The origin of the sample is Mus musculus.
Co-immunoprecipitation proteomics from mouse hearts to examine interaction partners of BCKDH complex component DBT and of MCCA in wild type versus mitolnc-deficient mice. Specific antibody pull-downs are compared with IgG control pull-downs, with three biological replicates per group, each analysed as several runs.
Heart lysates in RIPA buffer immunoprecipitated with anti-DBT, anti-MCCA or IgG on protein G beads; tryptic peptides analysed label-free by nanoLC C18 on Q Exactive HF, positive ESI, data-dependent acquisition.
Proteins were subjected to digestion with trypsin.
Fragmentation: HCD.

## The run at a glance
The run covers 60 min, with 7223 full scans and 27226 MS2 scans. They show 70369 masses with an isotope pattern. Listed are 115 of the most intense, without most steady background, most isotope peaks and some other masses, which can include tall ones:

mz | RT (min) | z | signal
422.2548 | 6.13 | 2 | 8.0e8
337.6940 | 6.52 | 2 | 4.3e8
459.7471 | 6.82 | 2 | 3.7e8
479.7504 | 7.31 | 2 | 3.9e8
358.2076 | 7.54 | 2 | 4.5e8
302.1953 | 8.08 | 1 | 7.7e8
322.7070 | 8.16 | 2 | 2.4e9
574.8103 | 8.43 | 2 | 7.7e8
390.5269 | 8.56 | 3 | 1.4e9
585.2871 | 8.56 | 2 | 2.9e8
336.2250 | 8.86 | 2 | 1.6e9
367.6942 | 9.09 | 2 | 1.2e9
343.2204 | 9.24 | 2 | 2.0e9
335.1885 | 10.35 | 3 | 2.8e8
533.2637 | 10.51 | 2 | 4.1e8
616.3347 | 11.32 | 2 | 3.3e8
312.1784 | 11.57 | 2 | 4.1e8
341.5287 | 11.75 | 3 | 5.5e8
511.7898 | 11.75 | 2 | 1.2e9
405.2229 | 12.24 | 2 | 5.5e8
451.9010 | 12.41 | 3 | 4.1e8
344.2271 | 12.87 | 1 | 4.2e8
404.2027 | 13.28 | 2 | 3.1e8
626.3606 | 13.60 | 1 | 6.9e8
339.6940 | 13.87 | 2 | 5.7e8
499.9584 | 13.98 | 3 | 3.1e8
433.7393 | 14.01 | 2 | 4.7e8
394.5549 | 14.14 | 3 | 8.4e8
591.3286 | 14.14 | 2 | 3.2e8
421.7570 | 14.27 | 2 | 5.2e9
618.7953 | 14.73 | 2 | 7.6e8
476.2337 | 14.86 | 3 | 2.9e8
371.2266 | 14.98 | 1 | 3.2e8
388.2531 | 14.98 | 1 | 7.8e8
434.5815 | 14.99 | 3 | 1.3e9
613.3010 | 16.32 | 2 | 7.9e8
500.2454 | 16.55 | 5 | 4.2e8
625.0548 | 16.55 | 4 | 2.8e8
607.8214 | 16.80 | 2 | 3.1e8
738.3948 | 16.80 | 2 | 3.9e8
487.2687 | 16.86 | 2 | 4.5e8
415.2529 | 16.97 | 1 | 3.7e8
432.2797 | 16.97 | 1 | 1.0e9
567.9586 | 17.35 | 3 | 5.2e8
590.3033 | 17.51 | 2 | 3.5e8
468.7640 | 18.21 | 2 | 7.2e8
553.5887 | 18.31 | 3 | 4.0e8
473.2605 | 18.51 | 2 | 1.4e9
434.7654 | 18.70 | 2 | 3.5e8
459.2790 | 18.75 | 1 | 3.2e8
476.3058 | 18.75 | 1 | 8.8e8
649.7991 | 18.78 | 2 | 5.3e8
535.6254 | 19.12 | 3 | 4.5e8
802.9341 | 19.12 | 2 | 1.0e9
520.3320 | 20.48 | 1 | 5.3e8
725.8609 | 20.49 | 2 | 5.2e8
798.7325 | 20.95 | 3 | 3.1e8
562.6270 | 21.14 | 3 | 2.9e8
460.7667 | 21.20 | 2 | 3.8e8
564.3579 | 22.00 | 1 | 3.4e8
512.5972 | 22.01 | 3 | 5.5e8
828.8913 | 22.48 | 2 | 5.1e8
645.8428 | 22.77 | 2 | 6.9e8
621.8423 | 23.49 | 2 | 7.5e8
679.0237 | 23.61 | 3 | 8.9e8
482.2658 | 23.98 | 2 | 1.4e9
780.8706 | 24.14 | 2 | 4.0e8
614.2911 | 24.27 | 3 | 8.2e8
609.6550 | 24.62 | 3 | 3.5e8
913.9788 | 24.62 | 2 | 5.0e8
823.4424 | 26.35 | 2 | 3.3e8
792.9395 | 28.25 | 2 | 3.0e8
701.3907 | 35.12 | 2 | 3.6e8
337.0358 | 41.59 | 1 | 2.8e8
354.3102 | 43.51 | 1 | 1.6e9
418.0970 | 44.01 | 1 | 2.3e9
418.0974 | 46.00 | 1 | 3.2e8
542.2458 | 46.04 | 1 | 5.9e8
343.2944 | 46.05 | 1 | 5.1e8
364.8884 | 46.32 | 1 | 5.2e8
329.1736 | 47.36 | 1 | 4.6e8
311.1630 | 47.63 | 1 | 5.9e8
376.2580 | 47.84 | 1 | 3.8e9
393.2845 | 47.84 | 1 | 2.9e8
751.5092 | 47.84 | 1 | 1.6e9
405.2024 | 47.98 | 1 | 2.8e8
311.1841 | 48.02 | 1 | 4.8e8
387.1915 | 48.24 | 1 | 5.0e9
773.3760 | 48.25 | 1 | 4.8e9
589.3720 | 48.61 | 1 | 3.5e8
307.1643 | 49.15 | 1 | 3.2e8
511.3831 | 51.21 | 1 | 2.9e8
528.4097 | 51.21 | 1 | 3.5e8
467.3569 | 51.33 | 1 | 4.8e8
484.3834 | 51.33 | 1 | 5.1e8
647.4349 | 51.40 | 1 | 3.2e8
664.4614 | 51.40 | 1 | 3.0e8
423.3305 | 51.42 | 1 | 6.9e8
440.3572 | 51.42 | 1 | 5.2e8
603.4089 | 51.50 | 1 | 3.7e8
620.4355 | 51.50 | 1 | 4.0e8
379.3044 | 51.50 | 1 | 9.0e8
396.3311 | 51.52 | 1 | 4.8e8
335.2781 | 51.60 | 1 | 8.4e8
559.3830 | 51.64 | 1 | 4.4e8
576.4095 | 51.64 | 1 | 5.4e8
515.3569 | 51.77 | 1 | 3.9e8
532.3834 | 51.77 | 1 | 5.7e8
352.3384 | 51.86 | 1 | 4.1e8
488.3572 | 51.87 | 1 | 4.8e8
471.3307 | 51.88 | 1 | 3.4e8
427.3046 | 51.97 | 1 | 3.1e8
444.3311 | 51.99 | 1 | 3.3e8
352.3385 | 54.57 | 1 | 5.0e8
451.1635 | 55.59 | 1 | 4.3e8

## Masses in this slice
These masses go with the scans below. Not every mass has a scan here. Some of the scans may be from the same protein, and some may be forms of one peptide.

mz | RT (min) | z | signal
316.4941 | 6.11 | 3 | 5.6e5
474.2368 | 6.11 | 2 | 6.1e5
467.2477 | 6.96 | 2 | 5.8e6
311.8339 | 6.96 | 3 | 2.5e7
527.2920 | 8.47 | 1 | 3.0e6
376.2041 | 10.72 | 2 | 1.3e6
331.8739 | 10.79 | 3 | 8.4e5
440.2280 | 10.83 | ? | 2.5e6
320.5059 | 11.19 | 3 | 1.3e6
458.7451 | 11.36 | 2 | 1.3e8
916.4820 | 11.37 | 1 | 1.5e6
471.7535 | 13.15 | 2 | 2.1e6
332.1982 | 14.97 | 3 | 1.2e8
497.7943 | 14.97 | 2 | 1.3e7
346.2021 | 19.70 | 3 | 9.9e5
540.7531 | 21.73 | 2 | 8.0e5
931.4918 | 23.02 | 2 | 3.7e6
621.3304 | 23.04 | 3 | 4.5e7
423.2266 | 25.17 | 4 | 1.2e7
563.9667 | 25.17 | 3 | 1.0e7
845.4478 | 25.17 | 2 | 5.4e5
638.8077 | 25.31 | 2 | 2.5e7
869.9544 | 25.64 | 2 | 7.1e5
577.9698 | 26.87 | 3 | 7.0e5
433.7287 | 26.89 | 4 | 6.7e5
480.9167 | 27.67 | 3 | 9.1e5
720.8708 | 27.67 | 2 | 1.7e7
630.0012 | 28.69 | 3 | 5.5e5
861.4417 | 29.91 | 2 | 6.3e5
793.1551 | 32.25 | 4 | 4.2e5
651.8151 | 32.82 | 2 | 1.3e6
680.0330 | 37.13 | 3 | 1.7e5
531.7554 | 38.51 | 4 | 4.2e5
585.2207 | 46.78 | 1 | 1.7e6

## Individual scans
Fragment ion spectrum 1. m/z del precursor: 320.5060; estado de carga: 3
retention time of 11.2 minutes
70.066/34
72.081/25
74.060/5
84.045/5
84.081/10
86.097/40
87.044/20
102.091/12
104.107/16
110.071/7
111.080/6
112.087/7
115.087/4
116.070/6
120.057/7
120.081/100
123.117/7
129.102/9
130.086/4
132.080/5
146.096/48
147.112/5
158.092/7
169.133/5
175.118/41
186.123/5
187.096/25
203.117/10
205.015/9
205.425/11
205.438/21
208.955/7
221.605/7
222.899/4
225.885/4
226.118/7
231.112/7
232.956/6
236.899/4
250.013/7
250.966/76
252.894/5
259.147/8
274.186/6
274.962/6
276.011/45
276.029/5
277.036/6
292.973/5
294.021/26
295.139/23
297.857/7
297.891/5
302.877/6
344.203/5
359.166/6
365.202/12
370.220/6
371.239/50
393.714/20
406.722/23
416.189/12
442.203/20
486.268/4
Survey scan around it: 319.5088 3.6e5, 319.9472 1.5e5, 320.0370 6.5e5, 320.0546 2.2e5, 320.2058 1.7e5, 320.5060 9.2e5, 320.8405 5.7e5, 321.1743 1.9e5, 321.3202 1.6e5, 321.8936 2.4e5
Assigned peaks: 175.12 [y1] | 274.19 [y2] | 371.24 [y3] | 186.12 [y3^2] | 486.27 [y4] | 365.20 [y6^2] | 393.71 [y7^2] | 231.11 [b2] | 295.14 [b5^2] | 158.09 [y1-NH3] | 146.10 [a1] | 203.12 [a2] | 359.17 [internal SRD] | 416.19 [internal GSRD] | 70.07 [imm(P)] | 72.08 [imm(V)] | 112.09 [imm(R-NH3)] | 120.08 [imm(F)]
Interpretation: (+26)-FGSRDPVR
Match probability: 0.85
Protein: Glycogen phosphorylase, muscle form (Pygm, Q9WUB3)

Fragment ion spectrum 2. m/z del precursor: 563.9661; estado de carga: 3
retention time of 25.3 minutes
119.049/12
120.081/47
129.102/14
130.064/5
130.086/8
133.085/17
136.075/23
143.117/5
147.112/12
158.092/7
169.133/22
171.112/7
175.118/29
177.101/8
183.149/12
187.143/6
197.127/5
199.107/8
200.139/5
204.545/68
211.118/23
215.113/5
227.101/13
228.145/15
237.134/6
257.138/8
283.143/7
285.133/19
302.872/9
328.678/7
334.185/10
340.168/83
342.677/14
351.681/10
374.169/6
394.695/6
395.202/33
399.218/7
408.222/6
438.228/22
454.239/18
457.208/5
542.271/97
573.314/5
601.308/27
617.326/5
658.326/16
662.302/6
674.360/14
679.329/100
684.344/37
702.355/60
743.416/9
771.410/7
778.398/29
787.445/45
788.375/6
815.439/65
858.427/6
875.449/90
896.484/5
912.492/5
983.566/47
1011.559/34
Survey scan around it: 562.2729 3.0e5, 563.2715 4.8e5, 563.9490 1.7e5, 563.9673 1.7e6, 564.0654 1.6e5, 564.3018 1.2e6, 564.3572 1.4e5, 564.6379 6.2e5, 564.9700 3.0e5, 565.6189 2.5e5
Assigned peaks: 175.12 [y1] | 395.20 [y3] | 542.27 [y4] | 679.33 [y5] | 340.17 [y5^2] | 778.40 [y6] | 875.45 [y7] | 438.23 [y7^2] | 228.15 [b2] | 454.24 [b4] | 601.31 [b5] | 702.36 [b6] | 351.68 [b6^2] | 815.44 [b7] | 408.22 [b7^2] | 912.49 [b8] | 1011.56 [b9] | 158.09 [y1-NH3] | 215.11 [y2-NH3] | 662.30 [y5-NH3] | 858.43 [y7-NH3] | 211.12 [b2-NH3] | 684.34 [b6-H2O] | 342.68 [b6-H2O^2] | 399.22 [b7-H2O^2] | 573.31 [a5] | 674.36 [a6] | 787.45 [a7] | 983.57 [a9] | 169.13 [internal PV-CO] | 197.13 [internal PV] | 199.11 [internal PE-CO] | 227.10 [internal PE] | 237.13 [internal VH] | 257.14 [internal HF-CO] | 285.13 [internal HF] | 334.19 [internal PVH] | 374.17 [internal PEF] | 120.08 [imm(F)] | 136.08 [imm(Y)]
Interpretation: ARPEFTLPVHFYGR
Match probability: 0.99
Protein: Glycogen phosphorylase, muscle form (Pygm, Q9WUB3)

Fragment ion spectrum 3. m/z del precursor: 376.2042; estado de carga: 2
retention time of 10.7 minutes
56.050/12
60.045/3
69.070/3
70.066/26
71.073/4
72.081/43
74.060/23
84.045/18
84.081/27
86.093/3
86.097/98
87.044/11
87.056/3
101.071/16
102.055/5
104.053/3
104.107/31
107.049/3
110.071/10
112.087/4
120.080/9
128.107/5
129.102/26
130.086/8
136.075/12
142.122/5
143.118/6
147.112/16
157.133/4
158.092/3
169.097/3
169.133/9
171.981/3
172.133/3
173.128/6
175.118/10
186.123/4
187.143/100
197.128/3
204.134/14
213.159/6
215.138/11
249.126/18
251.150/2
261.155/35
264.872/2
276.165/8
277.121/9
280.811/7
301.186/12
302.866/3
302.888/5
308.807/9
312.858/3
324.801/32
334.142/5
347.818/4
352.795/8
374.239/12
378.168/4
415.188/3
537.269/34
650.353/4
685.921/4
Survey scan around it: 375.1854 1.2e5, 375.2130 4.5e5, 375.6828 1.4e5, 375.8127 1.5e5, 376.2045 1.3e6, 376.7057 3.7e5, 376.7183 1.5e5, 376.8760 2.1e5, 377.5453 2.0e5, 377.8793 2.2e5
Assigned peaks: 147.11 [y1] | 204.13 [y2] | 261.16 [y3] | 374.24 [y4] | 537.27 [y5] | 650.35 [y6] | 215.14 [b2] | 378.17 [b3] | 129.10 [y1-H2O] | 130.09 [y1-NH3] | 186.12 [y2-H2O] | 197.13 [b2-H2O] | 74.06 [a1] | 187.14 [a2] | 249.13 [internal IM(diox)-CO] | 277.12 [internal IM(diox)] | 334.14 [internal M(diox)IG] | 84.08 [imm(K-NH3)] | 86.10 [imm(L/I)] | 104.05 [imm(M)]
Interpretation: TIM(diox)IGGK
Match probability: 0.90
Protein: Glycogen phosphorylase, muscle form (Pygm, Q9WUB3)

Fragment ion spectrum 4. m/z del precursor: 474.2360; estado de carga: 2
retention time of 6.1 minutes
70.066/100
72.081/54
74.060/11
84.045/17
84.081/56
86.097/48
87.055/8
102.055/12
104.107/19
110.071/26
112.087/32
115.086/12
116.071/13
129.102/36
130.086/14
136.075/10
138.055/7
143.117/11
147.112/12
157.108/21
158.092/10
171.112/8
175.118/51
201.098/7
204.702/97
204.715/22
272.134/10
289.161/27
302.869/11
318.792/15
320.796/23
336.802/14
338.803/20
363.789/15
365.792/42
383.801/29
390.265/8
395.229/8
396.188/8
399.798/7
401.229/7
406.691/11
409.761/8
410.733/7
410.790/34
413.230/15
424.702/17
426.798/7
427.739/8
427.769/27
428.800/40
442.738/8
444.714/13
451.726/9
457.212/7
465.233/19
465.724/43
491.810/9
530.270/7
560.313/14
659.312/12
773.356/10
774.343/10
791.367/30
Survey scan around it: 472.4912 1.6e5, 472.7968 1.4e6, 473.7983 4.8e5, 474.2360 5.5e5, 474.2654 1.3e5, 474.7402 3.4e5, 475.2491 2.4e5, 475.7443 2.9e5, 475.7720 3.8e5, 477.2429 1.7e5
Assigned peaks: 175.12 [y1] | 289.16 [y2] | 791.37 [y6] | 396.19 [y6^2] | 401.23 [b3] | 530.27 [b4] | 659.31 [b5] | 773.36 [b6] | 157.11 [y1-H2O] | 158.09 [y1-NH3] | 272.13 [y2-NH3] | 774.34 [y6-NH3] | 465.23 [precursor-H2O^2] | 465.72 [precursor-NH3^2] | 70.07 [imm(P)] | 84.05 [imm(E-H2O)] | 87.06 [imm(N)] | 102.06 [imm(E)] | 112.09 [imm(R-NH3)]
Interpretation: RPFEENR
Match probability: 0.99
Protein: Heterogeneous nuclear ribonucleoprotein U-like protein 1 (Hnrnpul1, Q8VDM6)

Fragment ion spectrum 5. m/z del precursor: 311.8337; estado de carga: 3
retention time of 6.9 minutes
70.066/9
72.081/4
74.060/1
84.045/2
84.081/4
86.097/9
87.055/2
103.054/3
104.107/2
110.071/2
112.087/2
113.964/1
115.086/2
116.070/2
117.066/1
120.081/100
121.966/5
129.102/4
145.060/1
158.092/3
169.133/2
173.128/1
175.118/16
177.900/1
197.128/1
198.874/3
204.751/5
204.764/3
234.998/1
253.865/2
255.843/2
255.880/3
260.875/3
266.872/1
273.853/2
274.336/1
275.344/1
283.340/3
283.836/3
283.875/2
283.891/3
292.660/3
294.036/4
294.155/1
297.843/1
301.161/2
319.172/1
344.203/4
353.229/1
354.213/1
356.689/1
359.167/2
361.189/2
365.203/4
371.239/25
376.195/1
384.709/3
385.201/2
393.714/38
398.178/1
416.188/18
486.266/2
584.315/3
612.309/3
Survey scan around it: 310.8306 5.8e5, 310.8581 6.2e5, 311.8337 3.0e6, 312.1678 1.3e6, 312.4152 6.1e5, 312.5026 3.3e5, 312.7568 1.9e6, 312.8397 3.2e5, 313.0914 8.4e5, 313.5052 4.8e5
Compared with scan 1, this peptide measures about 26.02 Da lighter. Shared peaks include scan 1's y1, y3, y4, y6^2 and y7^2.
Assigned peaks: 175.12 [y1] | 371.24 [y3] | 486.27 [y4] | 365.20 [y6^2] | 393.71 [y7^2] | 158.09 [y1-NH3] | 353.23 [y3-H2O] | 354.21 [y3-NH3] | 356.69 [y6-NH3^2] | 384.71 [y7-H2O^2] | 385.20 [y7-NH3^2] | 117.07 [internal GS-CO] | 145.06 [internal GS] | 169.13 [internal PV-CO] | 197.13 [internal PV] | 301.16 [internal GSR] | 359.17 [internal SRD] | 416.19 [internal GSRD] | 70.07 [imm(P)] | 72.08 [imm(V)] | 112.09 [imm(R-NH3)] | 120.08 [imm(F)]
Interpretation: FGSRDPVR
Match probability: 0.98
Protein: Glycogen phosphorylase, muscle form (Pygm, Q9WUB3)

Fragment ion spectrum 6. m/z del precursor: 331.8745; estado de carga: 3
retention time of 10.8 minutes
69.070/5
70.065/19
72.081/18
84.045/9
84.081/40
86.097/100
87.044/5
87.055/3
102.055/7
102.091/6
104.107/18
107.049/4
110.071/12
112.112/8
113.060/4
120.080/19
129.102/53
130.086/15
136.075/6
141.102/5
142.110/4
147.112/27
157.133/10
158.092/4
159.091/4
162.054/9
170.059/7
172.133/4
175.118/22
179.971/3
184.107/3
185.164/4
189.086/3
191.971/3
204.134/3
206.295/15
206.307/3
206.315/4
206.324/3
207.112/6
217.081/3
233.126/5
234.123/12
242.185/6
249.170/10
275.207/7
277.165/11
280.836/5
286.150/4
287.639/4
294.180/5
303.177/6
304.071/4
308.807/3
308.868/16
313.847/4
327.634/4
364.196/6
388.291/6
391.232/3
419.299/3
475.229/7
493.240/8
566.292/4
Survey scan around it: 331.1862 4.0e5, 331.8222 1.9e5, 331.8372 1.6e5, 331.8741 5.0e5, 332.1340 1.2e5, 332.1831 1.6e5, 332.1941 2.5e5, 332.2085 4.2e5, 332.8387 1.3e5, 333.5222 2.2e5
Assigned peaks: 147.11 [y1] | 275.21 [y2] | 388.29 [y3] | 277.17 [b2] | 364.20 [b3] | 493.24 [b4] | 129.10 [y1-H2O] | 130.09 [y1-NH3] | 475.23 [b4-H2O] | 112.11 [a1] | 249.17 [a2] | 84.05 [imm(E-H2O)] | 84.08 [imm(K-NH3)] | 86.10 [imm(L/I)] | 102.06 [imm(E)] | 110.07 [imm(H)]
Interpretation: (+26)-IHSEILKK
Match probability: 0.85
Protein: Glycogen phosphorylase, muscle form (Pygm, Q9WUB3)

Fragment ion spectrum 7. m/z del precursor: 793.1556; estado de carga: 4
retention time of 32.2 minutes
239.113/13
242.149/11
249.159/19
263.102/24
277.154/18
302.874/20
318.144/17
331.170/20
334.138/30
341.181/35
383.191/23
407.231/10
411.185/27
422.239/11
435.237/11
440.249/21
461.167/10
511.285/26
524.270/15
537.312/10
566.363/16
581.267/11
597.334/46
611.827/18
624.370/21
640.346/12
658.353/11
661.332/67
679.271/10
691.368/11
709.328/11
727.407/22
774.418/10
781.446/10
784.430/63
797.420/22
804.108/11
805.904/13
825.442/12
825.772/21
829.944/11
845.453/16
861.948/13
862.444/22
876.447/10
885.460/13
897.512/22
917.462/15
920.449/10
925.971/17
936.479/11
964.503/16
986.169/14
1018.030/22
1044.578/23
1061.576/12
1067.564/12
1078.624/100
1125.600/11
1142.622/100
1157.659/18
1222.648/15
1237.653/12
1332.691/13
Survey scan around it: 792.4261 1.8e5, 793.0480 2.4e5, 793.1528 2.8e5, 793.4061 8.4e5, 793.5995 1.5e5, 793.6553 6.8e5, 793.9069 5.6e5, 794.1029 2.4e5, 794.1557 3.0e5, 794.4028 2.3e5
Assigned peaks: 435.24 [y3] | 661.33 [y5] | 331.17 [y5^2] | 774.42 [y6] | 845.45 [y7] | 1142.62 [y10] | 640.35 [y11^2] | 861.95 [y15^2] | 925.97 [y16^2] | 1018.03 [y18^2] | 1067.56 [y19^2] | 1237.65 [y22^2] | 825.44 [y22^3] | 936.48 [y25^3] | 597.33 [y5-CH4SO] | 1078.62 [y10-CH4SO] | 1125.60 [y10-NH3] | 829.94 [y15-CH4SO^2] | 917.46 [y16-NH3^2] | 461.17 [b4-NH3] | 679.27 [b6-NH3] | 334.14 [internal FDA] | 341.18 [internal PDK] | 440.25 [internal PDKV] | 511.29 [internal PDKVA] | 624.37 [internal PDKVAI] | 825.77 [y22^3 iso1] | 862.44 [y15^2 iso1]
Interpretation: TNFDAFPDKVAIQLNDTHPSLAIPELM(ox)R
Match probability: 0.90
Protein: Glycogen phosphorylase, muscle form (Pygm, Q9WUB3)

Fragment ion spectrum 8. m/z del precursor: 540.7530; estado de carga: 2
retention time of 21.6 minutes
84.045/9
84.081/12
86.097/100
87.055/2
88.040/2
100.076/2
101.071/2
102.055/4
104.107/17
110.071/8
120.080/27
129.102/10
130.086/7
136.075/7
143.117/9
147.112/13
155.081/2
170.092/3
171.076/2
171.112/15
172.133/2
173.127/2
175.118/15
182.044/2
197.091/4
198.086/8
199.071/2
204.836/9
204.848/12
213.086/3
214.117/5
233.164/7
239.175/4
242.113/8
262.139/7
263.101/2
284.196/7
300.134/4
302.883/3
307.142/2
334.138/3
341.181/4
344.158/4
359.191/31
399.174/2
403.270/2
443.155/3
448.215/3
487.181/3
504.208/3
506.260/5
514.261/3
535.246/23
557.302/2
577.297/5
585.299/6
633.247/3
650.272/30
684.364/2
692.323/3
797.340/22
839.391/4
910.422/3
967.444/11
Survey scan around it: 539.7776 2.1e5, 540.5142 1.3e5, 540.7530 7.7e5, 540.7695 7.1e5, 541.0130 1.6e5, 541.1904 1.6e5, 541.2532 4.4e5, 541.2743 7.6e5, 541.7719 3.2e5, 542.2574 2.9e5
Assigned peaks: 147.11 [y1] | 262.14 [y2] | 359.19 [y3] | 506.26 [y4] | 577.30 [y5] | 692.32 [y6] | 839.39 [y7] | 242.11 [b2] | 504.21 [b4] | 129.10 [y1-H2O] | 130.09 [y1-NH3] | 341.18 [y3-H2O] | 487.18 [b4-NH3] | 100.08 [a1] | 214.12 [a2] | 334.14 [internal FDA] | 84.08 [imm(K-NH3)] | 87.06 [imm(N)] | 88.04 [imm(D)] | 120.08 [imm(F)]
Interpretation: (+26)-TNFDAFPDK
Match probability: 0.85
Protein: Glycogen phosphorylase, muscle form (Pygm, Q9WUB3)

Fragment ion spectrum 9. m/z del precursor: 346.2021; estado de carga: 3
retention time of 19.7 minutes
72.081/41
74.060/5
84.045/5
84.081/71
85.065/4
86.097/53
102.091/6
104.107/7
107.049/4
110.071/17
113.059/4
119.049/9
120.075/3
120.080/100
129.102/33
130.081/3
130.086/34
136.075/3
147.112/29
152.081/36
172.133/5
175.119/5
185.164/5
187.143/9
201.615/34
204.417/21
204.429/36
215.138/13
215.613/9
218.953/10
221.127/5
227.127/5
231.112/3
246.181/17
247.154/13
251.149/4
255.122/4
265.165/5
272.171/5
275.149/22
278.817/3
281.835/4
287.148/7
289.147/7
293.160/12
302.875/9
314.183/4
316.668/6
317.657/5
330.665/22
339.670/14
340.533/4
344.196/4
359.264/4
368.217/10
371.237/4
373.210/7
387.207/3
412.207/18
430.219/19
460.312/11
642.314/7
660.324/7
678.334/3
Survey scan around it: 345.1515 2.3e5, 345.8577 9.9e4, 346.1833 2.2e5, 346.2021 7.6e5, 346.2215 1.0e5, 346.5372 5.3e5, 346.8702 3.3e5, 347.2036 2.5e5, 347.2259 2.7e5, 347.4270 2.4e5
Assigned peaks: 147.11 [y1] | 74.06 [y1^2] | 246.18 [y2] | 359.26 [y3] | 460.31 [y4] | 293.16 [b2] | 430.22 [b3] | 215.61 [b3^2] | 289.15 [b4^2] | 678.33 [b5] | 339.67 [b5^2] | 129.10 [y1-H2O] | 130.09 [y1-NH3] | 275.15 [b2-H2O] | 412.21 [b3-H2O] | 660.32 [b5-H2O] | 330.67 [b5-H2O^2] | 387.21 [b6-H2O^2] | 152.08 [a1] | 265.17 [a2] | 187.14 [internal TL-CO] | 215.14 [internal TL] | 251.15 [internal LH] | 72.08 [imm(V)] | 84.08 [imm(K-NH3)] | 86.10 [imm(L/I)] | 110.07 [imm(H)] | 120.08 [imm(F)]
Interpretation: (ac)-HLHFTLVK
Match probability: 0.55
Protein: Glycogen phosphorylase, muscle form (Pygm, Q9WUB3) (or a close relative), if the peptide is right

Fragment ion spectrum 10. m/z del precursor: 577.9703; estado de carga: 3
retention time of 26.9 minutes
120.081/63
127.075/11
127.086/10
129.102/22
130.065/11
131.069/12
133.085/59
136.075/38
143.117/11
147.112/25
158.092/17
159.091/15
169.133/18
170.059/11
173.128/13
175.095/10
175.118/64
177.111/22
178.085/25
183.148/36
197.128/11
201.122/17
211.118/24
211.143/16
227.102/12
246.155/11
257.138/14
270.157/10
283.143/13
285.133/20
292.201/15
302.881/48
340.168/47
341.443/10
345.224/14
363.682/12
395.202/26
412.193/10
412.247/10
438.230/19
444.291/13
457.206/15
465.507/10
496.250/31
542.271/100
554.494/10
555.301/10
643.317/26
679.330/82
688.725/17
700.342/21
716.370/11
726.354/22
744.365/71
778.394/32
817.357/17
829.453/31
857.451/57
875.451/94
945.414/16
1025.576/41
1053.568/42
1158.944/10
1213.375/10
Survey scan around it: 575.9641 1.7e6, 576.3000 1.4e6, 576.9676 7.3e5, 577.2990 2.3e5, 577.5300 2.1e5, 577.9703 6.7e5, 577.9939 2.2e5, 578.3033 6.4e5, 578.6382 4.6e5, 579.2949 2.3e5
Compared with scan 2, this peptide measures about 42.01 Da heavier. Shared peaks include that scan's y1, y3, y4, y5, y5^2, y6, y7 and y7^2. Moved by the same mass: that scan's b2 to 270.16, b4 to 496.25, b5 to 643.32, b6 to 744.37, b7 to 857.45.
Assigned peaks: 175.12 [y1] | 395.20 [y3] | 542.27 [y4] | 679.33 [y5] | 340.17 [y5^2] | 778.39 [y6] | 875.45 [y7] | 438.23 [y7^2] | 270.16 [b2] | 496.25 [b4] | 643.32 [b5] | 744.37 [b6] | 857.45 [b7] | 1053.57 [b9] | 158.09 [y1-NH3] | 726.35 [b6-H2O] | 363.68 [b6-H2O^2] | 716.37 [a6] | 829.45 [a7] | 1025.58 [a9] | 169.13 [internal PV-CO] | 183.15 [internal LP-CO] | 197.13 [internal PV] | 211.14 [internal LP] | 227.10 [internal PE] | 257.14 [internal HF-CO] | 285.13 [internal HF] | 120.08 [imm(F)] | 136.08 [imm(Y)]
Interpretation: (ac)-ARPEFTLPVHFYGR
Match probability: 0.65
Protein: Glycogen phosphorylase, muscle form (Pygm, Q9WUB3), if the peptide is right

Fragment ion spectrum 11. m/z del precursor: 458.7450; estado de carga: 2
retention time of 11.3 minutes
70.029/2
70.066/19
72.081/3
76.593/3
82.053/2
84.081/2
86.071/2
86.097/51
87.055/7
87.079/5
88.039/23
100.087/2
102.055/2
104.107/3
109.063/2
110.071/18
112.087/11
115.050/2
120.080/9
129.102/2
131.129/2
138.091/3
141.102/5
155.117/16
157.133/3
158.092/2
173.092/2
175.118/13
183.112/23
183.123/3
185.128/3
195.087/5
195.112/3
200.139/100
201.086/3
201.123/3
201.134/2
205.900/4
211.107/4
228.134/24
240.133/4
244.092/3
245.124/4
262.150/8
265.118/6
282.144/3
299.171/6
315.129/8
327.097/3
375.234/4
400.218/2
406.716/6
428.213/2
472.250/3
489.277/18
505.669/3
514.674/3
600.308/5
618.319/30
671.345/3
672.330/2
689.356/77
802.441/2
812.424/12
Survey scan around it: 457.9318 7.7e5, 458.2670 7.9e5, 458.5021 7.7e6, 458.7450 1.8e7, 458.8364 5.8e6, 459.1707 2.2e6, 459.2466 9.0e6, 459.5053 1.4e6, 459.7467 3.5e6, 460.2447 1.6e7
Assigned peaks: 175.12 [y1] | 262.15 [y2] | 375.23 [y3] | 489.28 [y4] | 618.32 [y5] | 689.36 [y6] | 802.44 [y7] | 228.13 [b2] | 299.17 [b3] | 428.21 [b4] | 158.09 [y1-NH3] | 245.12 [y2-NH3] | 472.25 [y4-NH3] | 600.31 [y5-H2O] | 671.35 [y6-H2O] | 672.33 [y6-NH3] | 211.11 [b2-NH3] | 282.14 [b3-NH3] | 87.06 [a1] | 200.14 [a2] | 400.22 [a4] | 157.13 [internal LA-CO] | 173.09 [internal AE-CO] | 183.11 [internal IS-H2O] | 185.13 [internal LA] | 201.09 [internal AE] | 201.12 [internal IS] | 244.09 [internal EN] | 315.13 [internal AEN] | 86.10 [imm(L/I)] | 102.06 [imm(E)] | 112.09 [imm(R-NH3)]
Interpretation: NLAENISR
Match probability: 0.99
Protein: Glycogen phosphorylase, muscle form (Pygm, Q9WUB3) (or a close relative)

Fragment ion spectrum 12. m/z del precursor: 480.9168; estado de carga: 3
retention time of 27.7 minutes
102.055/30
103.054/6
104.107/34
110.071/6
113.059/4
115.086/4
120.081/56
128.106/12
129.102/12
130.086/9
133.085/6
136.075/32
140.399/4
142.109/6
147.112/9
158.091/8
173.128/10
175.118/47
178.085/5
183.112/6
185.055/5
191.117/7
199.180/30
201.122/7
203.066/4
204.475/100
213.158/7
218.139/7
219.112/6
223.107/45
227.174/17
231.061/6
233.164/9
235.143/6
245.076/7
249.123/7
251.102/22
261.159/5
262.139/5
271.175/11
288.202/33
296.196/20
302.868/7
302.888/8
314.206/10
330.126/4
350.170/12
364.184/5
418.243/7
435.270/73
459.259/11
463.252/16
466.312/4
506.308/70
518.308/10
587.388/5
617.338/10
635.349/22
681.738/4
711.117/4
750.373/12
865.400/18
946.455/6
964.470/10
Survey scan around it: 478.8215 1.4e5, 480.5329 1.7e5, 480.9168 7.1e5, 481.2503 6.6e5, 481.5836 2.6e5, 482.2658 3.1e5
Assigned peaks: 175.12 [y1] | 288.20 [y2] | 435.27 [y3] | 218.14 [y3^2] | 506.31 [y4] | 635.35 [y5] | 750.37 [y6] | 865.40 [y7] | 964.47 [y8] | 227.17 [b2] | 314.21 [b3] | 158.09 [y1-NH3] | 271.18 [y2-NH3] | 418.24 [y3-NH3] | 617.34 [y5-H2O] | 946.46 [y8-H2O] | 296.20 [b3-H2O] | 459.26 [b4-H2O] | 199.18 [a2] | 173.13 [internal LS-CO] | 183.11 [internal LS-H2O] | 191.12 [internal AF-CO] | 201.12 [internal LS] | 203.07 [internal DD-CO] | 219.11 [internal AF] | 223.11 [internal SY-CO] | 231.06 [internal DD] | 233.16 [internal FI-CO] | 245.08 [internal DE] | 251.10 [internal SY] | 261.16 [internal FI] | 330.13 [internal VDD] | 350.17 [internal SYV] | 364.18 [internal LSY] | 463.25 [internal LSYV] | 102.06 [imm(E)] | 120.08 [imm(F)] | 136.08 [imm(Y)]
Interpretation: LLSYVDDEAFIR
Match probability: 0.99
Protein: Glycogen phosphorylase, muscle form (Pygm, Q9WUB3)

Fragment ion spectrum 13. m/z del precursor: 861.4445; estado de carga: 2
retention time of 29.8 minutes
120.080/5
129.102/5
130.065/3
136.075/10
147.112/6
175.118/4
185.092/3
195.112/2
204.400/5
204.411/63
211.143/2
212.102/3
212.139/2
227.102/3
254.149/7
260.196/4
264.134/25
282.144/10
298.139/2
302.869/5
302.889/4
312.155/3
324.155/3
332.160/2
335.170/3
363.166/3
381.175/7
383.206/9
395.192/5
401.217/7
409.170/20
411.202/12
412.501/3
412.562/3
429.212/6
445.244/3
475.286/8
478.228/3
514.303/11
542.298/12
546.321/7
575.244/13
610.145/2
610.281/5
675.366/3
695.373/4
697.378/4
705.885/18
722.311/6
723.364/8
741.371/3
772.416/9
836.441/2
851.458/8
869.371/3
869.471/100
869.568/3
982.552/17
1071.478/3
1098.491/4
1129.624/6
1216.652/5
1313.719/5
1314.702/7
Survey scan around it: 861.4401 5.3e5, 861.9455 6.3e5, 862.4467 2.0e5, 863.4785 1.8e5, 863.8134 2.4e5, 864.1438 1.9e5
Assigned peaks: 147.11 [y1] | 260.20 [y2] | 475.29 [y4] | 546.32 [y5] | 675.37 [y6] | 772.42 [y7] | 869.47 [y8] | 982.55 [y9] | 1129.62 [y10] | 1216.65 [y11] | 1313.72 [y12] | 705.89 [y13^2] | 409.17 [b4] | 129.10 [y1-H2O] | 851.46 [y8-H2O] | 697.38 [y13-NH3^2] | 575.24 [b6-H2O] | 722.31 [b7-H2O] | 381.18 [a4] | 185.09 [internal PS] | 195.11 [internal PP] | 211.14 [internal LP] | 227.10 [internal PE] | 264.13 [internal PPS-H2O] | 282.14 [internal PPS] | 298.14 [internal EAP] | 324.16 [internal PPE] | 332.16 [internal PSF] | 395.19 [internal EAPP] | 429.21 [internal PPSF] | 445.24 [internal PSFL] | 542.30 [internal PPSFL] | 610.28 [internal PPEASQ] | 120.08 [imm(F)]
Interpretation: (pyro)-QEAPPSFLPPEASQLK
Match probability: 0.90
Protein: Heterogeneous nuclear ribonucleoprotein U-like protein 1 (Hnrnpul1, Q8VDM6)

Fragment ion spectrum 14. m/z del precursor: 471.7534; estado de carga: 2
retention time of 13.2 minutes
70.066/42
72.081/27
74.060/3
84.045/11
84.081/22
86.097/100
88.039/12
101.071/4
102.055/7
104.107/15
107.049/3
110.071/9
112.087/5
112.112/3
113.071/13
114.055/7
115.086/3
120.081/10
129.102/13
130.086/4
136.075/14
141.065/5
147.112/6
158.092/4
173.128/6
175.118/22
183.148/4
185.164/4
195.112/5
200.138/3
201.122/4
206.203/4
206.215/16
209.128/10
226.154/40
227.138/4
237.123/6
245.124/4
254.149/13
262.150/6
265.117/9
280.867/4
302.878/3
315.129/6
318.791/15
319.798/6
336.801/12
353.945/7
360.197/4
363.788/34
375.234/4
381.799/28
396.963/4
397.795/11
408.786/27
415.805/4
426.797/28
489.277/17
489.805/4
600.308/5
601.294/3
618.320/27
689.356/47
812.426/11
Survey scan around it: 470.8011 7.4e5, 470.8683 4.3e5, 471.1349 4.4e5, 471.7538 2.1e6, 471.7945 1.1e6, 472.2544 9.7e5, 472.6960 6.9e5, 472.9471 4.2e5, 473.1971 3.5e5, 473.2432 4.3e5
Compared with scan 11, this peptide measures about 26.02 Da heavier. Shared peaks include that scan's y1, y2, y3, y4, y5 and y6. Moved by the same mass: that scan's b2 to 254.15.
Assigned peaks: 175.12 [y1] | 262.15 [y2] | 375.23 [y3] | 489.28 [y4] | 618.32 [y5] | 689.36 [y6] | 141.07 [b1] | 254.15 [b2] | 158.09 [y1-NH3] | 245.12 [y2-NH3] | 600.31 [y5-H2O] | 601.29 [y5-NH3] | 237.12 [b2-NH3] | 113.07 [a1] | 226.15 [a2] | 315.13 [internal AEN] | 84.05 [imm(E-H2O)] | 86.10 [imm(L/I)] | 102.06 [imm(E)] | 112.09 [imm(R-NH3)]
Interpretation: (+26)-NLAENISR
Match probability: 0.85
Protein: Glycogen phosphorylase, muscle form (Pygm, Q9WUB3) (or a close relative)

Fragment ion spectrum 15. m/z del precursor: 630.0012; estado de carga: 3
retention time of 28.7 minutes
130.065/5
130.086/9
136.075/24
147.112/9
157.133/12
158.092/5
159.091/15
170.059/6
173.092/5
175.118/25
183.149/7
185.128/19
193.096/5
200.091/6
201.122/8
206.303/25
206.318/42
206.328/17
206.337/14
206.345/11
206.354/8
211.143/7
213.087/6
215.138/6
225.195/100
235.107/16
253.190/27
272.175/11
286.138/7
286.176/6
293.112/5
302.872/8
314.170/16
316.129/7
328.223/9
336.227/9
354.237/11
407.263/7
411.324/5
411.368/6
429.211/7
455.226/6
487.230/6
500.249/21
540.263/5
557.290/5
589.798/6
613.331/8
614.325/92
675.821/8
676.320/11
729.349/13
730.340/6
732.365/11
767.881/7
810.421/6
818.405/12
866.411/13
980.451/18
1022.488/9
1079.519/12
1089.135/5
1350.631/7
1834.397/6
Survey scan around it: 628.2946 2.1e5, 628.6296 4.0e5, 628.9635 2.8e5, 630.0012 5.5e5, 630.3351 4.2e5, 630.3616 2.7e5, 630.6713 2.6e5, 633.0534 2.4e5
Assigned peaks: 175.12 [y1] | 614.33 [y6] | 729.35 [y7] | 866.41 [y8] | 980.45 [y9] | 1079.52 [y10] | 540.26 [y10^2] | 589.80 [y11^2] | 1350.63 [y13] | 675.82 [y13^2] | 732.37 [y14^2] | 767.88 [y15^2] | 818.41 [y16^2] | 253.19 [b2] | 354.24 [b3] | 158.09 [y1-NH3] | 429.21 [y4-NH3] | 500.25 [y5-NH3] | 336.23 [b3-H2O] | 407.26 [b4-H2O] | 225.20 [a2] | 157.13 [internal AI-CO] | 173.09 [internal TA] | 185.13 [internal AI] | 213.09 [internal DP] | 215.14 [internal IT] | 286.14 [internal IGD] | 286.18 [internal ITA] | 314.17 [internal DVV] | 676.32 [y13^2 iso1]
Interpretation: (+26)-LITAIGDVVNHDPAVGDR
Match probability: 0.80
Protein: Glycogen phosphorylase, muscle form (Pygm, Q9WUB3), if the peptide is right

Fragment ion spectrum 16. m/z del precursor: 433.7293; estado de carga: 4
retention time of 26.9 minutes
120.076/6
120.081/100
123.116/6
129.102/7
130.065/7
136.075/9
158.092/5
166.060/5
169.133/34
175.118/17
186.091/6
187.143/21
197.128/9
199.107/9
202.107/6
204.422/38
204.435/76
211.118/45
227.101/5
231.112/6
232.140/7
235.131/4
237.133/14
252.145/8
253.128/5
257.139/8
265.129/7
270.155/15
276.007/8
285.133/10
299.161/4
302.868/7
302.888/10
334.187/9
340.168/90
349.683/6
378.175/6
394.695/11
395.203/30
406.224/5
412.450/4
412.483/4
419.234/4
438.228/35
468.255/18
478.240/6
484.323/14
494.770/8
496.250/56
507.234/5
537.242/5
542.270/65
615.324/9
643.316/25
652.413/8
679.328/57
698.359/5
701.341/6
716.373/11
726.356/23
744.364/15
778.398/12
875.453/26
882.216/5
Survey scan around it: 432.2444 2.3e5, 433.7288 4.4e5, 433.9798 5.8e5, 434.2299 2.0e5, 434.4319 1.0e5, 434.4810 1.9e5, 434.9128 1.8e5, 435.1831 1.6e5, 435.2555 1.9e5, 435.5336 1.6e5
Compared with scan 2, the neutral mass is about 42.01 Da heavier. Recurring here: scan 2's y1, y3, y4, y5, y5^2, y6, y7 and y7^2. Shifted by that mass: scan 2's b2 to 270.16, b4 to 496.25, b5 to 643.32, b6 to 744.36.
Assigned peaks: 175.12 [y1] | 232.14 [y2] | 395.20 [y3] | 542.27 [y4] | 679.33 [y5] | 340.17 [y5^2] | 778.40 [y6] | 875.45 [y7] | 438.23 [y7^2] | 494.77 [y8^2] | 270.16 [b2] | 496.25 [b4] | 643.32 [b5] | 744.36 [b6] | 158.09 [y1-NH3] | 378.18 [y3-NH3] | 252.15 [b2-H2O] | 253.13 [b2-NH3] | 478.24 [b4-H2O] | 726.36 [b6-H2O] | 468.26 [a4] | 615.32 [a5] | 716.37 [a6] | 169.13 [internal PV-CO] | 197.13 [internal PV] | 199.11 [internal PE-CO] | 227.10 [internal PE] | 237.13 [internal VH] | 257.14 [internal HF-CO] | 285.13 [internal HF] | 334.19 [internal PVH] | 701.34 [internal PVHFYG] | 120.08 [imm(F)] | 136.08 [imm(Y)]
Interpretation: (ac)-ARPEFTLPVHFYGR
Match probability: 0.85
Protein: Glycogen phosphorylase, muscle form (Pygm, Q9WUB3)

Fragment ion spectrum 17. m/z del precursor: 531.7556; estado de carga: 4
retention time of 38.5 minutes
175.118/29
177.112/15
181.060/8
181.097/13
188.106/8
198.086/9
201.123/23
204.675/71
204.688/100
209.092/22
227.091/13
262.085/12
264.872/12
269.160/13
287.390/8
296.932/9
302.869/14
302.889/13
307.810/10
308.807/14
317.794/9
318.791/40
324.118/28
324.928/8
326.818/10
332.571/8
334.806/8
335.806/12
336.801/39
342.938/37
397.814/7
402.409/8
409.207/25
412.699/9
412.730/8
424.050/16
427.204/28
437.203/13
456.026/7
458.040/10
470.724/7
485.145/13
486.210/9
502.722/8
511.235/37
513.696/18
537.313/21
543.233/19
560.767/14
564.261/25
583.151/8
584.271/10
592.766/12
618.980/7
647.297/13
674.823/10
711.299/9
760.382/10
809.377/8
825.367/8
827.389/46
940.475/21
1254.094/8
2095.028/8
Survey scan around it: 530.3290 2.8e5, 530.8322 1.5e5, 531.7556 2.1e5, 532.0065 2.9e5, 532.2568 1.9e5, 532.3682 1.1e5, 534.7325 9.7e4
Assigned peaks: 175.12 [y1] | 427.20 [y3] | 564.26 [y4] | 711.30 [y5] | 486.21 [y7^2] | 543.23 [y8^2] | 592.77 [y9^2] | 209.09 [b2] | 324.12 [b3] | 437.20 [b4] | 584.27 [b5] | 827.39 [b7] | 940.48 [b8] | 647.30 [y5-CH4SO] | 760.38 [y6-CH4SO] | 511.24 [y8-CH4SO^2] | 560.77 [y9-CH4SO^2] | 809.38 [b7-H2O] | 181.10 [a2] | 409.21 [a4]
Interpretation: (pyro)-QPDLFKDIVNM(ox)LM(ox)HHDR
Match probability: 0.99
Protein: Glycogen phosphorylase, muscle form (Pygm, Q9WUB3)

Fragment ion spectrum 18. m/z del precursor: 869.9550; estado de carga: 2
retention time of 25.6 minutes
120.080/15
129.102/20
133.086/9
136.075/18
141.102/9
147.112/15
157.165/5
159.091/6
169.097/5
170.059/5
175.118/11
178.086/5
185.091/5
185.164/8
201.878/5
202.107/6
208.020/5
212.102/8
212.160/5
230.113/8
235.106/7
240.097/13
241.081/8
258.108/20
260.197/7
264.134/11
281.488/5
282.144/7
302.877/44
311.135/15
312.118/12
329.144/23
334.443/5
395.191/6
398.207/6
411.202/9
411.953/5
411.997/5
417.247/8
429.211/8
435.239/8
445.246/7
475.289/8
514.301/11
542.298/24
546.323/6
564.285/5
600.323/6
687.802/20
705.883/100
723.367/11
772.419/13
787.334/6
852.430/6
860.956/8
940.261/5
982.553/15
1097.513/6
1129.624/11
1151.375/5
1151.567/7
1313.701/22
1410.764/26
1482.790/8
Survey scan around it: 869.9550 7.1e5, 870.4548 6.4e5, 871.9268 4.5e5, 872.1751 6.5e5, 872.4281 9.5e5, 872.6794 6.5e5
Compared with scan 13, this peptide measures about 17.02 Da heavier. Shared peaks include that scan's y2, y4, y5, y7, y9, y10, y12 and y13^2.
Assigned peaks: 147.11 [y1] | 260.20 [y2] | 475.29 [y4] | 546.32 [y5] | 772.42 [y7] | 435.24 [y8^2] | 982.55 [y9] | 1129.62 [y10] | 1313.70 [y12] | 1410.76 [y13] | 705.88 [y13^2] | 258.11 [b2] | 329.14 [b3] | 129.10 [y1-H2O] | 600.32 [y11-NH3^2] | 240.10 [b2-H2O] | 241.08 [b2-NH3] | 311.14 [b3-H2O] | 312.12 [b3-NH3] | 852.43 [b8-H2O] | 230.11 [a2] | 860.96 [precursor-H2O^2] | 141.10 [internal AP-CO] | 169.10 [internal AP] | 185.09 [internal PS] | 235.11 [internal SF] | 264.13 [internal PPS-H2O] | 282.14 [internal PPS] | 395.19 [internal EAPP] | 429.21 [internal PPSF] | 445.25 [internal PSFL] | 542.30 [internal PPSFL] | 120.08 [imm(F)]
Interpretation: QEAPPSFLPPEASQLK
Match probability: 0.99
Protein: Heterogeneous nuclear ribonucleoprotein U-like protein 1 (Hnrnpul1, Q8VDM6)

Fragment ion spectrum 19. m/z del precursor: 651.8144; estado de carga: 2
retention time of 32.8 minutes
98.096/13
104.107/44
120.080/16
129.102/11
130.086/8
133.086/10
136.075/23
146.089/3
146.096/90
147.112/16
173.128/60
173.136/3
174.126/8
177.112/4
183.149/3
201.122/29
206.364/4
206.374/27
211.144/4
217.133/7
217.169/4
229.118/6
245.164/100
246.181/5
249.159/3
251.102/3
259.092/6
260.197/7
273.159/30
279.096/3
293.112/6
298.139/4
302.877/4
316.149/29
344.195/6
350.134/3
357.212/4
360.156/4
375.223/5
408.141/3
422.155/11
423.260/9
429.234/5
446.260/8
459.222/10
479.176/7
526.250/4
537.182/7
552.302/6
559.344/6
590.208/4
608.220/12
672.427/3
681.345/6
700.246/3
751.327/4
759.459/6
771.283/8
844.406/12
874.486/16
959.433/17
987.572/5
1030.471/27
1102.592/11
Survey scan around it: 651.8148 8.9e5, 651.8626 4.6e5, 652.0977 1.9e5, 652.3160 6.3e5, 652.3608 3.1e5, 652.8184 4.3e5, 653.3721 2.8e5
Assigned peaks: 147.11 [y1] | 260.20 [y2] | 423.26 [y3] | 552.30 [y4] | 681.35 [y5] | 844.41 [y6] | 959.43 [y7] | 1030.47 [y8] | 273.16 [b2] | 344.20 [b3] | 459.22 [b4] | 751.33 [b6] | 129.10 [y1-H2O] | 130.09 [y1-NH3] | 98.10 [a1] | 245.16 [a2] | 350.13 [internal ADY] | 408.14 [internal DYE] | 422.16 [internal YEE] | 479.18 [internal ADYE] | 537.18 [internal DYEE] | 120.08 [imm(F)] | 136.08 [imm(Y)]
Interpretation: (+26)-VFADYEEYIK
Match probability: 0.85
Protein: Glycogen phosphorylase, muscle form (Pygm, Q9WUB3)

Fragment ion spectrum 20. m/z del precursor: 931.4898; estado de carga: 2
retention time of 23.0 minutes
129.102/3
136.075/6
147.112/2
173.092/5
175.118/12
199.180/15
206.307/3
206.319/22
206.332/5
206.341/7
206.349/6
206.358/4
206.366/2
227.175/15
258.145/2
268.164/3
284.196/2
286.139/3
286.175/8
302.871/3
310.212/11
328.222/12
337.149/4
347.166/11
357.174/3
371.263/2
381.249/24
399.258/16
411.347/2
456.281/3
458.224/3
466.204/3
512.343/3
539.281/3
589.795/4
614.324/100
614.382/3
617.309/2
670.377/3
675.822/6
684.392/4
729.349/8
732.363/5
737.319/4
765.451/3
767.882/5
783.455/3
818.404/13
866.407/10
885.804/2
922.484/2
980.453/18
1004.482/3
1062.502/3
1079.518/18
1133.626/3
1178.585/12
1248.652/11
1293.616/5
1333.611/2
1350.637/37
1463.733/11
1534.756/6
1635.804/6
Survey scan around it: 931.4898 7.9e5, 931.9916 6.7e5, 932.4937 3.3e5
Assigned peaks: 175.12 [y1] | 347.17 [y3] | 614.32 [y6] | 729.35 [y7] | 866.41 [y8] | 980.45 [y9] | 1079.52 [y10] | 1178.59 [y11] | 589.80 [y11^2] | 1293.62 [y12] | 1350.64 [y13] | 675.82 [y13^2] | 732.36 [y14^2] | 1534.76 [y15] | 767.88 [y15^2] | 1635.80 [y16] | 818.40 [y16^2] | 227.18 [b2] | 328.22 [b3] | 399.26 [b4] | 512.34 [b5] | 684.39 [b7] | 783.46 [b8] | 1133.63 [b11] | 1248.65 [b12] | 1062.50 [y10-NH3] | 1333.61 [y13-NH3] | 310.21 [b3-H2O] | 381.25 [b4-H2O] | 765.45 [b8-H2O] | 199.18 [a2] | 371.26 [a4] | 922.48 [precursor-H2O^2] | 173.09 [internal TA] | 268.16 [internal PAV] | 286.14 [internal IGD] | 286.18 [internal ITA] | 357.17 [internal AIGD] | 466.20 [internal VNHD]
Interpretation: LITAIGDVVNHDPAVGDR
Match probability: 0.99
Protein: Glycogen phosphorylase, muscle form (Pygm, Q9WUB3)

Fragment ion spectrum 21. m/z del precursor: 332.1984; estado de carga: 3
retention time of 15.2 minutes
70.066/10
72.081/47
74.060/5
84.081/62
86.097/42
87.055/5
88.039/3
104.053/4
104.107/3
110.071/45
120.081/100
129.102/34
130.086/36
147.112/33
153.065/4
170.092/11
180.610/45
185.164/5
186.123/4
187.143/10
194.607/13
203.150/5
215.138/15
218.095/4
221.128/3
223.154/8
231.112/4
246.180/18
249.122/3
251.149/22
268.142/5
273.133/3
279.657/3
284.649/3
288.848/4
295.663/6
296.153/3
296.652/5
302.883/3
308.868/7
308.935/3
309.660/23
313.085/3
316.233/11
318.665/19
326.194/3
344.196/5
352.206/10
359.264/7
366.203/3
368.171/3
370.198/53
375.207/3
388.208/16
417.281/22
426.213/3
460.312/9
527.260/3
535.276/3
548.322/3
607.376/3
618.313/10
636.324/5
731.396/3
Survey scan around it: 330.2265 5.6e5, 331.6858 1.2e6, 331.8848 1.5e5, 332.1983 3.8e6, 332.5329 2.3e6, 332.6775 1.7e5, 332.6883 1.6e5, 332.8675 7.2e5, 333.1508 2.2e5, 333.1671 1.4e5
Assigned peaks: 147.11 [y1] | 74.06 [y1^2] | 246.18 [y2] | 359.26 [y3] | 460.31 [y4] | 607.38 [y5] | 251.15 [b2] | 388.21 [b3] | 194.61 [b3^2] | 535.28 [b4] | 268.14 [b4^2] | 636.32 [b5] | 318.67 [b5^2] | 375.21 [b6^2] | 129.10 [y1-H2O] | 130.09 [y1-NH3] | 370.20 [b3-H2O] | 618.31 [b5-H2O] | 309.66 [b5-H2O^2] | 731.40 [b6-H2O] | 366.20 [b6-H2O^2] | 223.15 [a2] | 326.19 [precursor-H2O^3] | 187.14 [internal TL-CO] | 215.14 [internal TL] | 221.13 [internal FT-CO] | 231.11 [internal FT-H2O] | 249.12 [internal FT] | 72.08 [imm(V)] | 84.08 [imm(K-NH3)] | 86.10 [imm(L/I)] | 110.07 [imm(H)] | 120.08 [imm(F)]
Interpretation: HLHFTLVK
Match probability: 0.99
Protein: Glycogen phosphorylase, muscle form (Pygm, Q9WUB3) (or a close relative)

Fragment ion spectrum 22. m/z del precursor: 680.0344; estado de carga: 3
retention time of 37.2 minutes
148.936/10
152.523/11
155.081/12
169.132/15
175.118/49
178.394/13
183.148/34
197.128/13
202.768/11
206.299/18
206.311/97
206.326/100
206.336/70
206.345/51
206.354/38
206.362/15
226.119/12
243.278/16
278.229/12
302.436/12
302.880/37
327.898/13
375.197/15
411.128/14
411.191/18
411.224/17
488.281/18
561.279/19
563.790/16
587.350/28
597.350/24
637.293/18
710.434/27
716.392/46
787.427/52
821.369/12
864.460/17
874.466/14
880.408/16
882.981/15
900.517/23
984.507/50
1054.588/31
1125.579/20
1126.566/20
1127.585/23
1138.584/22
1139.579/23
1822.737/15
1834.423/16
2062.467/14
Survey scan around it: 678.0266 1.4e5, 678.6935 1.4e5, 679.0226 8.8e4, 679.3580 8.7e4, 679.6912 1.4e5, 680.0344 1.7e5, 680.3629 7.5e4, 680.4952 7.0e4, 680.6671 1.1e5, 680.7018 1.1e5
Assigned peaks: 175.12 [y1] | 375.20 [y3] | 488.28 [y4] | 587.35 [y5] | 716.39 [y6] | 787.43 [y7] | 900.52 [y8] | 1054.59 [y10] | 597.35 [b4] | 710.43 [b5] | 984.51 [b7] | 1138.58 [b9] | 561.28 [b9-NH3^2] | 1139.58 [b9 iso1]
Interpretation: (ac)-RWLVLC(cam)NPGLAEVIAER
Match probability: 0.65
Protein: Glycogen phosphorylase, muscle form (Pygm, Q9WUB3), if the peptide is right

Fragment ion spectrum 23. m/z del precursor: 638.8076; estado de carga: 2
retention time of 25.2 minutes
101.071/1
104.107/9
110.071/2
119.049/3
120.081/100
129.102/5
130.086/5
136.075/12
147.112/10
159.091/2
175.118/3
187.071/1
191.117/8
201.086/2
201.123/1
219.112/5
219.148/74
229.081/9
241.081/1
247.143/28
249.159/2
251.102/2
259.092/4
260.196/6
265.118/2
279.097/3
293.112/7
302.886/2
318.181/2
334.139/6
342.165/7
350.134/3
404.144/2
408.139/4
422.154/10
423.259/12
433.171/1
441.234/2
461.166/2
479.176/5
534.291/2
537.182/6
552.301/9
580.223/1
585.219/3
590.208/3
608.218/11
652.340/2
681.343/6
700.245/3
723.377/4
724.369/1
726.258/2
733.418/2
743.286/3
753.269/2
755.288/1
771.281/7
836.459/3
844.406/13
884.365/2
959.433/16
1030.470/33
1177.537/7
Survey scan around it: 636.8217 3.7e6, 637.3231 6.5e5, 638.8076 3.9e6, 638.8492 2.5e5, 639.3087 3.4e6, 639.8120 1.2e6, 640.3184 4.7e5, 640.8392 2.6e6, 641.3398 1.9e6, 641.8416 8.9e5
Compared with scan 19, the neutral mass is about 26.01 Da lighter. The peaks in common include that scan's y1, y2, y3, y4, y5, y6, y7 and y8. Moved by the same mass: that scan's b2 to 247.14, b3 to 318.18.
Assigned peaks: 147.11 [y1] | 260.20 [y2] | 423.26 [y3] | 552.30 [y4] | 681.34 [y5] | 844.41 [y6] | 959.43 [y7] | 1030.47 [y8] | 1177.54 [y9] | 247.14 [b2] | 318.18 [b3] | 129.10 [y1-H2O] | 130.09 [y1-NH3] | 534.29 [y4-H2O] | 219.15 [a2] | 187.07 [internal AD] | 191.12 [internal FA-CO] | 219.11 [internal FA] | 241.08 [internal EE-H2O] | 251.10 [internal DY-CO] | 259.09 [internal EE] | 265.12 [internal YE-CO] | 279.10 [internal DY] | 293.11 [internal YE] | 334.14 [internal FAD] | 350.13 [internal ADY] | 404.14 [internal YEE-H2O] | 408.14 [internal DYE] | 422.15 [internal YEE] | 479.18 [internal ADYE] | 537.18 [internal DYEE] | 585.22 [internal YEEY] | 120.08 [imm(F)] | 136.08 [imm(Y)]
Interpretation: VFADYEEYIK
Match probability: 0.99
Protein: Glycogen phosphorylase, muscle form (Pygm, Q9WUB3)

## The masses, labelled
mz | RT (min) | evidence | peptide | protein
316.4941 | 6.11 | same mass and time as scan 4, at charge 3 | RPFEENR | Hnrnpul1
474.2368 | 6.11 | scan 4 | RPFEENR | Hnrnpul1
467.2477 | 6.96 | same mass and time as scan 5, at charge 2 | FGSRDPVR | Pygm
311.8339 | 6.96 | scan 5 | FGSRDPVR | Pygm
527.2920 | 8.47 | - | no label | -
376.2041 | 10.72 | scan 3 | TIM(diox)IGGK | Pygm
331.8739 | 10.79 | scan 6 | (+26)-IHSEILKK | Pygm
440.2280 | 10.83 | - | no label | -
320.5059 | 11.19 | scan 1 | (+26)-FGSRDPVR | Pygm
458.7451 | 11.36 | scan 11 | NLAENISR | Pygm (or a close relative)
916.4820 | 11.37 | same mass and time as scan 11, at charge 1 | NLAENISR | Pygm (or a close relative)
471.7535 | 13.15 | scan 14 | (+26)-NLAENISR | Pygm (or a close relative)
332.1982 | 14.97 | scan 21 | HLHFTLVK | Pygm (or a close relative)
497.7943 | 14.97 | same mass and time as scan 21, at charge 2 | HLHFTLVK | Pygm (or a close relative)
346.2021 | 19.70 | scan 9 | (ac)-HLHFTLVK (uncertain) | Pygm (or a close relative), if the peptide is right
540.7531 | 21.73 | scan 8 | (+26)-TNFDAFPDK | Pygm
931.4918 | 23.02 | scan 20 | LITAIGDVVNHDPAVGDR | Pygm
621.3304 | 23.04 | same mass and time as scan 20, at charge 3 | LITAIGDVVNHDPAVGDR | Pygm
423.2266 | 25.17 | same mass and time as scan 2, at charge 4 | ARPEFTLPVHFYGR | Pygm
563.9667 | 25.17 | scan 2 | ARPEFTLPVHFYGR | Pygm
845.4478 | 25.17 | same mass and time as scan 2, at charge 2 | ARPEFTLPVHFYGR | Pygm
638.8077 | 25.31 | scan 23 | VFADYEEYIK | Pygm
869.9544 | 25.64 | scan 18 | QEAPPSFLPPEASQLK | Hnrnpul1
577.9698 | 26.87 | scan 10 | (ac)-ARPEFTLPVHFYGR (uncertain) | Pygm, if the peptide is right
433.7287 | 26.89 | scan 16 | (ac)-ARPEFTLPVHFYGR | Pygm
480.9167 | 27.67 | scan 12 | LLSYVDDEAFIR | Pygm
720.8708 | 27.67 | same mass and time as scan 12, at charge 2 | LLSYVDDEAFIR | Pygm
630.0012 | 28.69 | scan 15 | (+26)-LITAIGDVVNHDPAVGDR (uncertain) | Pygm, if the peptide is right
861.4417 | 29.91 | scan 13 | (pyro)-QEAPPSFLPPEASQLK | Hnrnpul1
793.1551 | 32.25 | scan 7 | TNFDAFPDKVAIQLNDTHPSLAIPELM(ox)R | Pygm
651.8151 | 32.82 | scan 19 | (+26)-VFADYEEYIK | Pygm
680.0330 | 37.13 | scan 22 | (ac)-RWLVLC(cam)NPGLAEVIAER (uncertain) | Pygm, if the peptide is right
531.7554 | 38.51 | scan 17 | (pyro)-QPDLFKDIVNM(ox)LM(ox)HHDR | Pygm
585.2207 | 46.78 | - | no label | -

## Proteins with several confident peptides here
- Scans 1, 2, 3, 5, 6, 7, 8, 11, 12, 14, 16, 17, 19, 20, 21 and 23: 12 peptides of Glycogen phosphorylase, muscle form (Pygm, Q9WUB3). These scans cover residues 35-42, 193-206, 271-278, 317-352, 459-466, 522-533, 603-609, 623-640, 755-771 and 774-783 of its 842 residues. 2 of the peptides could also come from a close relative. Scans 9, 10, 15 and 22 may belong here too.
- Scans 4, 13 and 18: 2 peptides of Heterogeneous nuclear ribonucleoprotein U-like protein 1 (Hnrnpul1, Q8VDM6). These scans cover residues 148-163 and 174-180 of its 859 residues.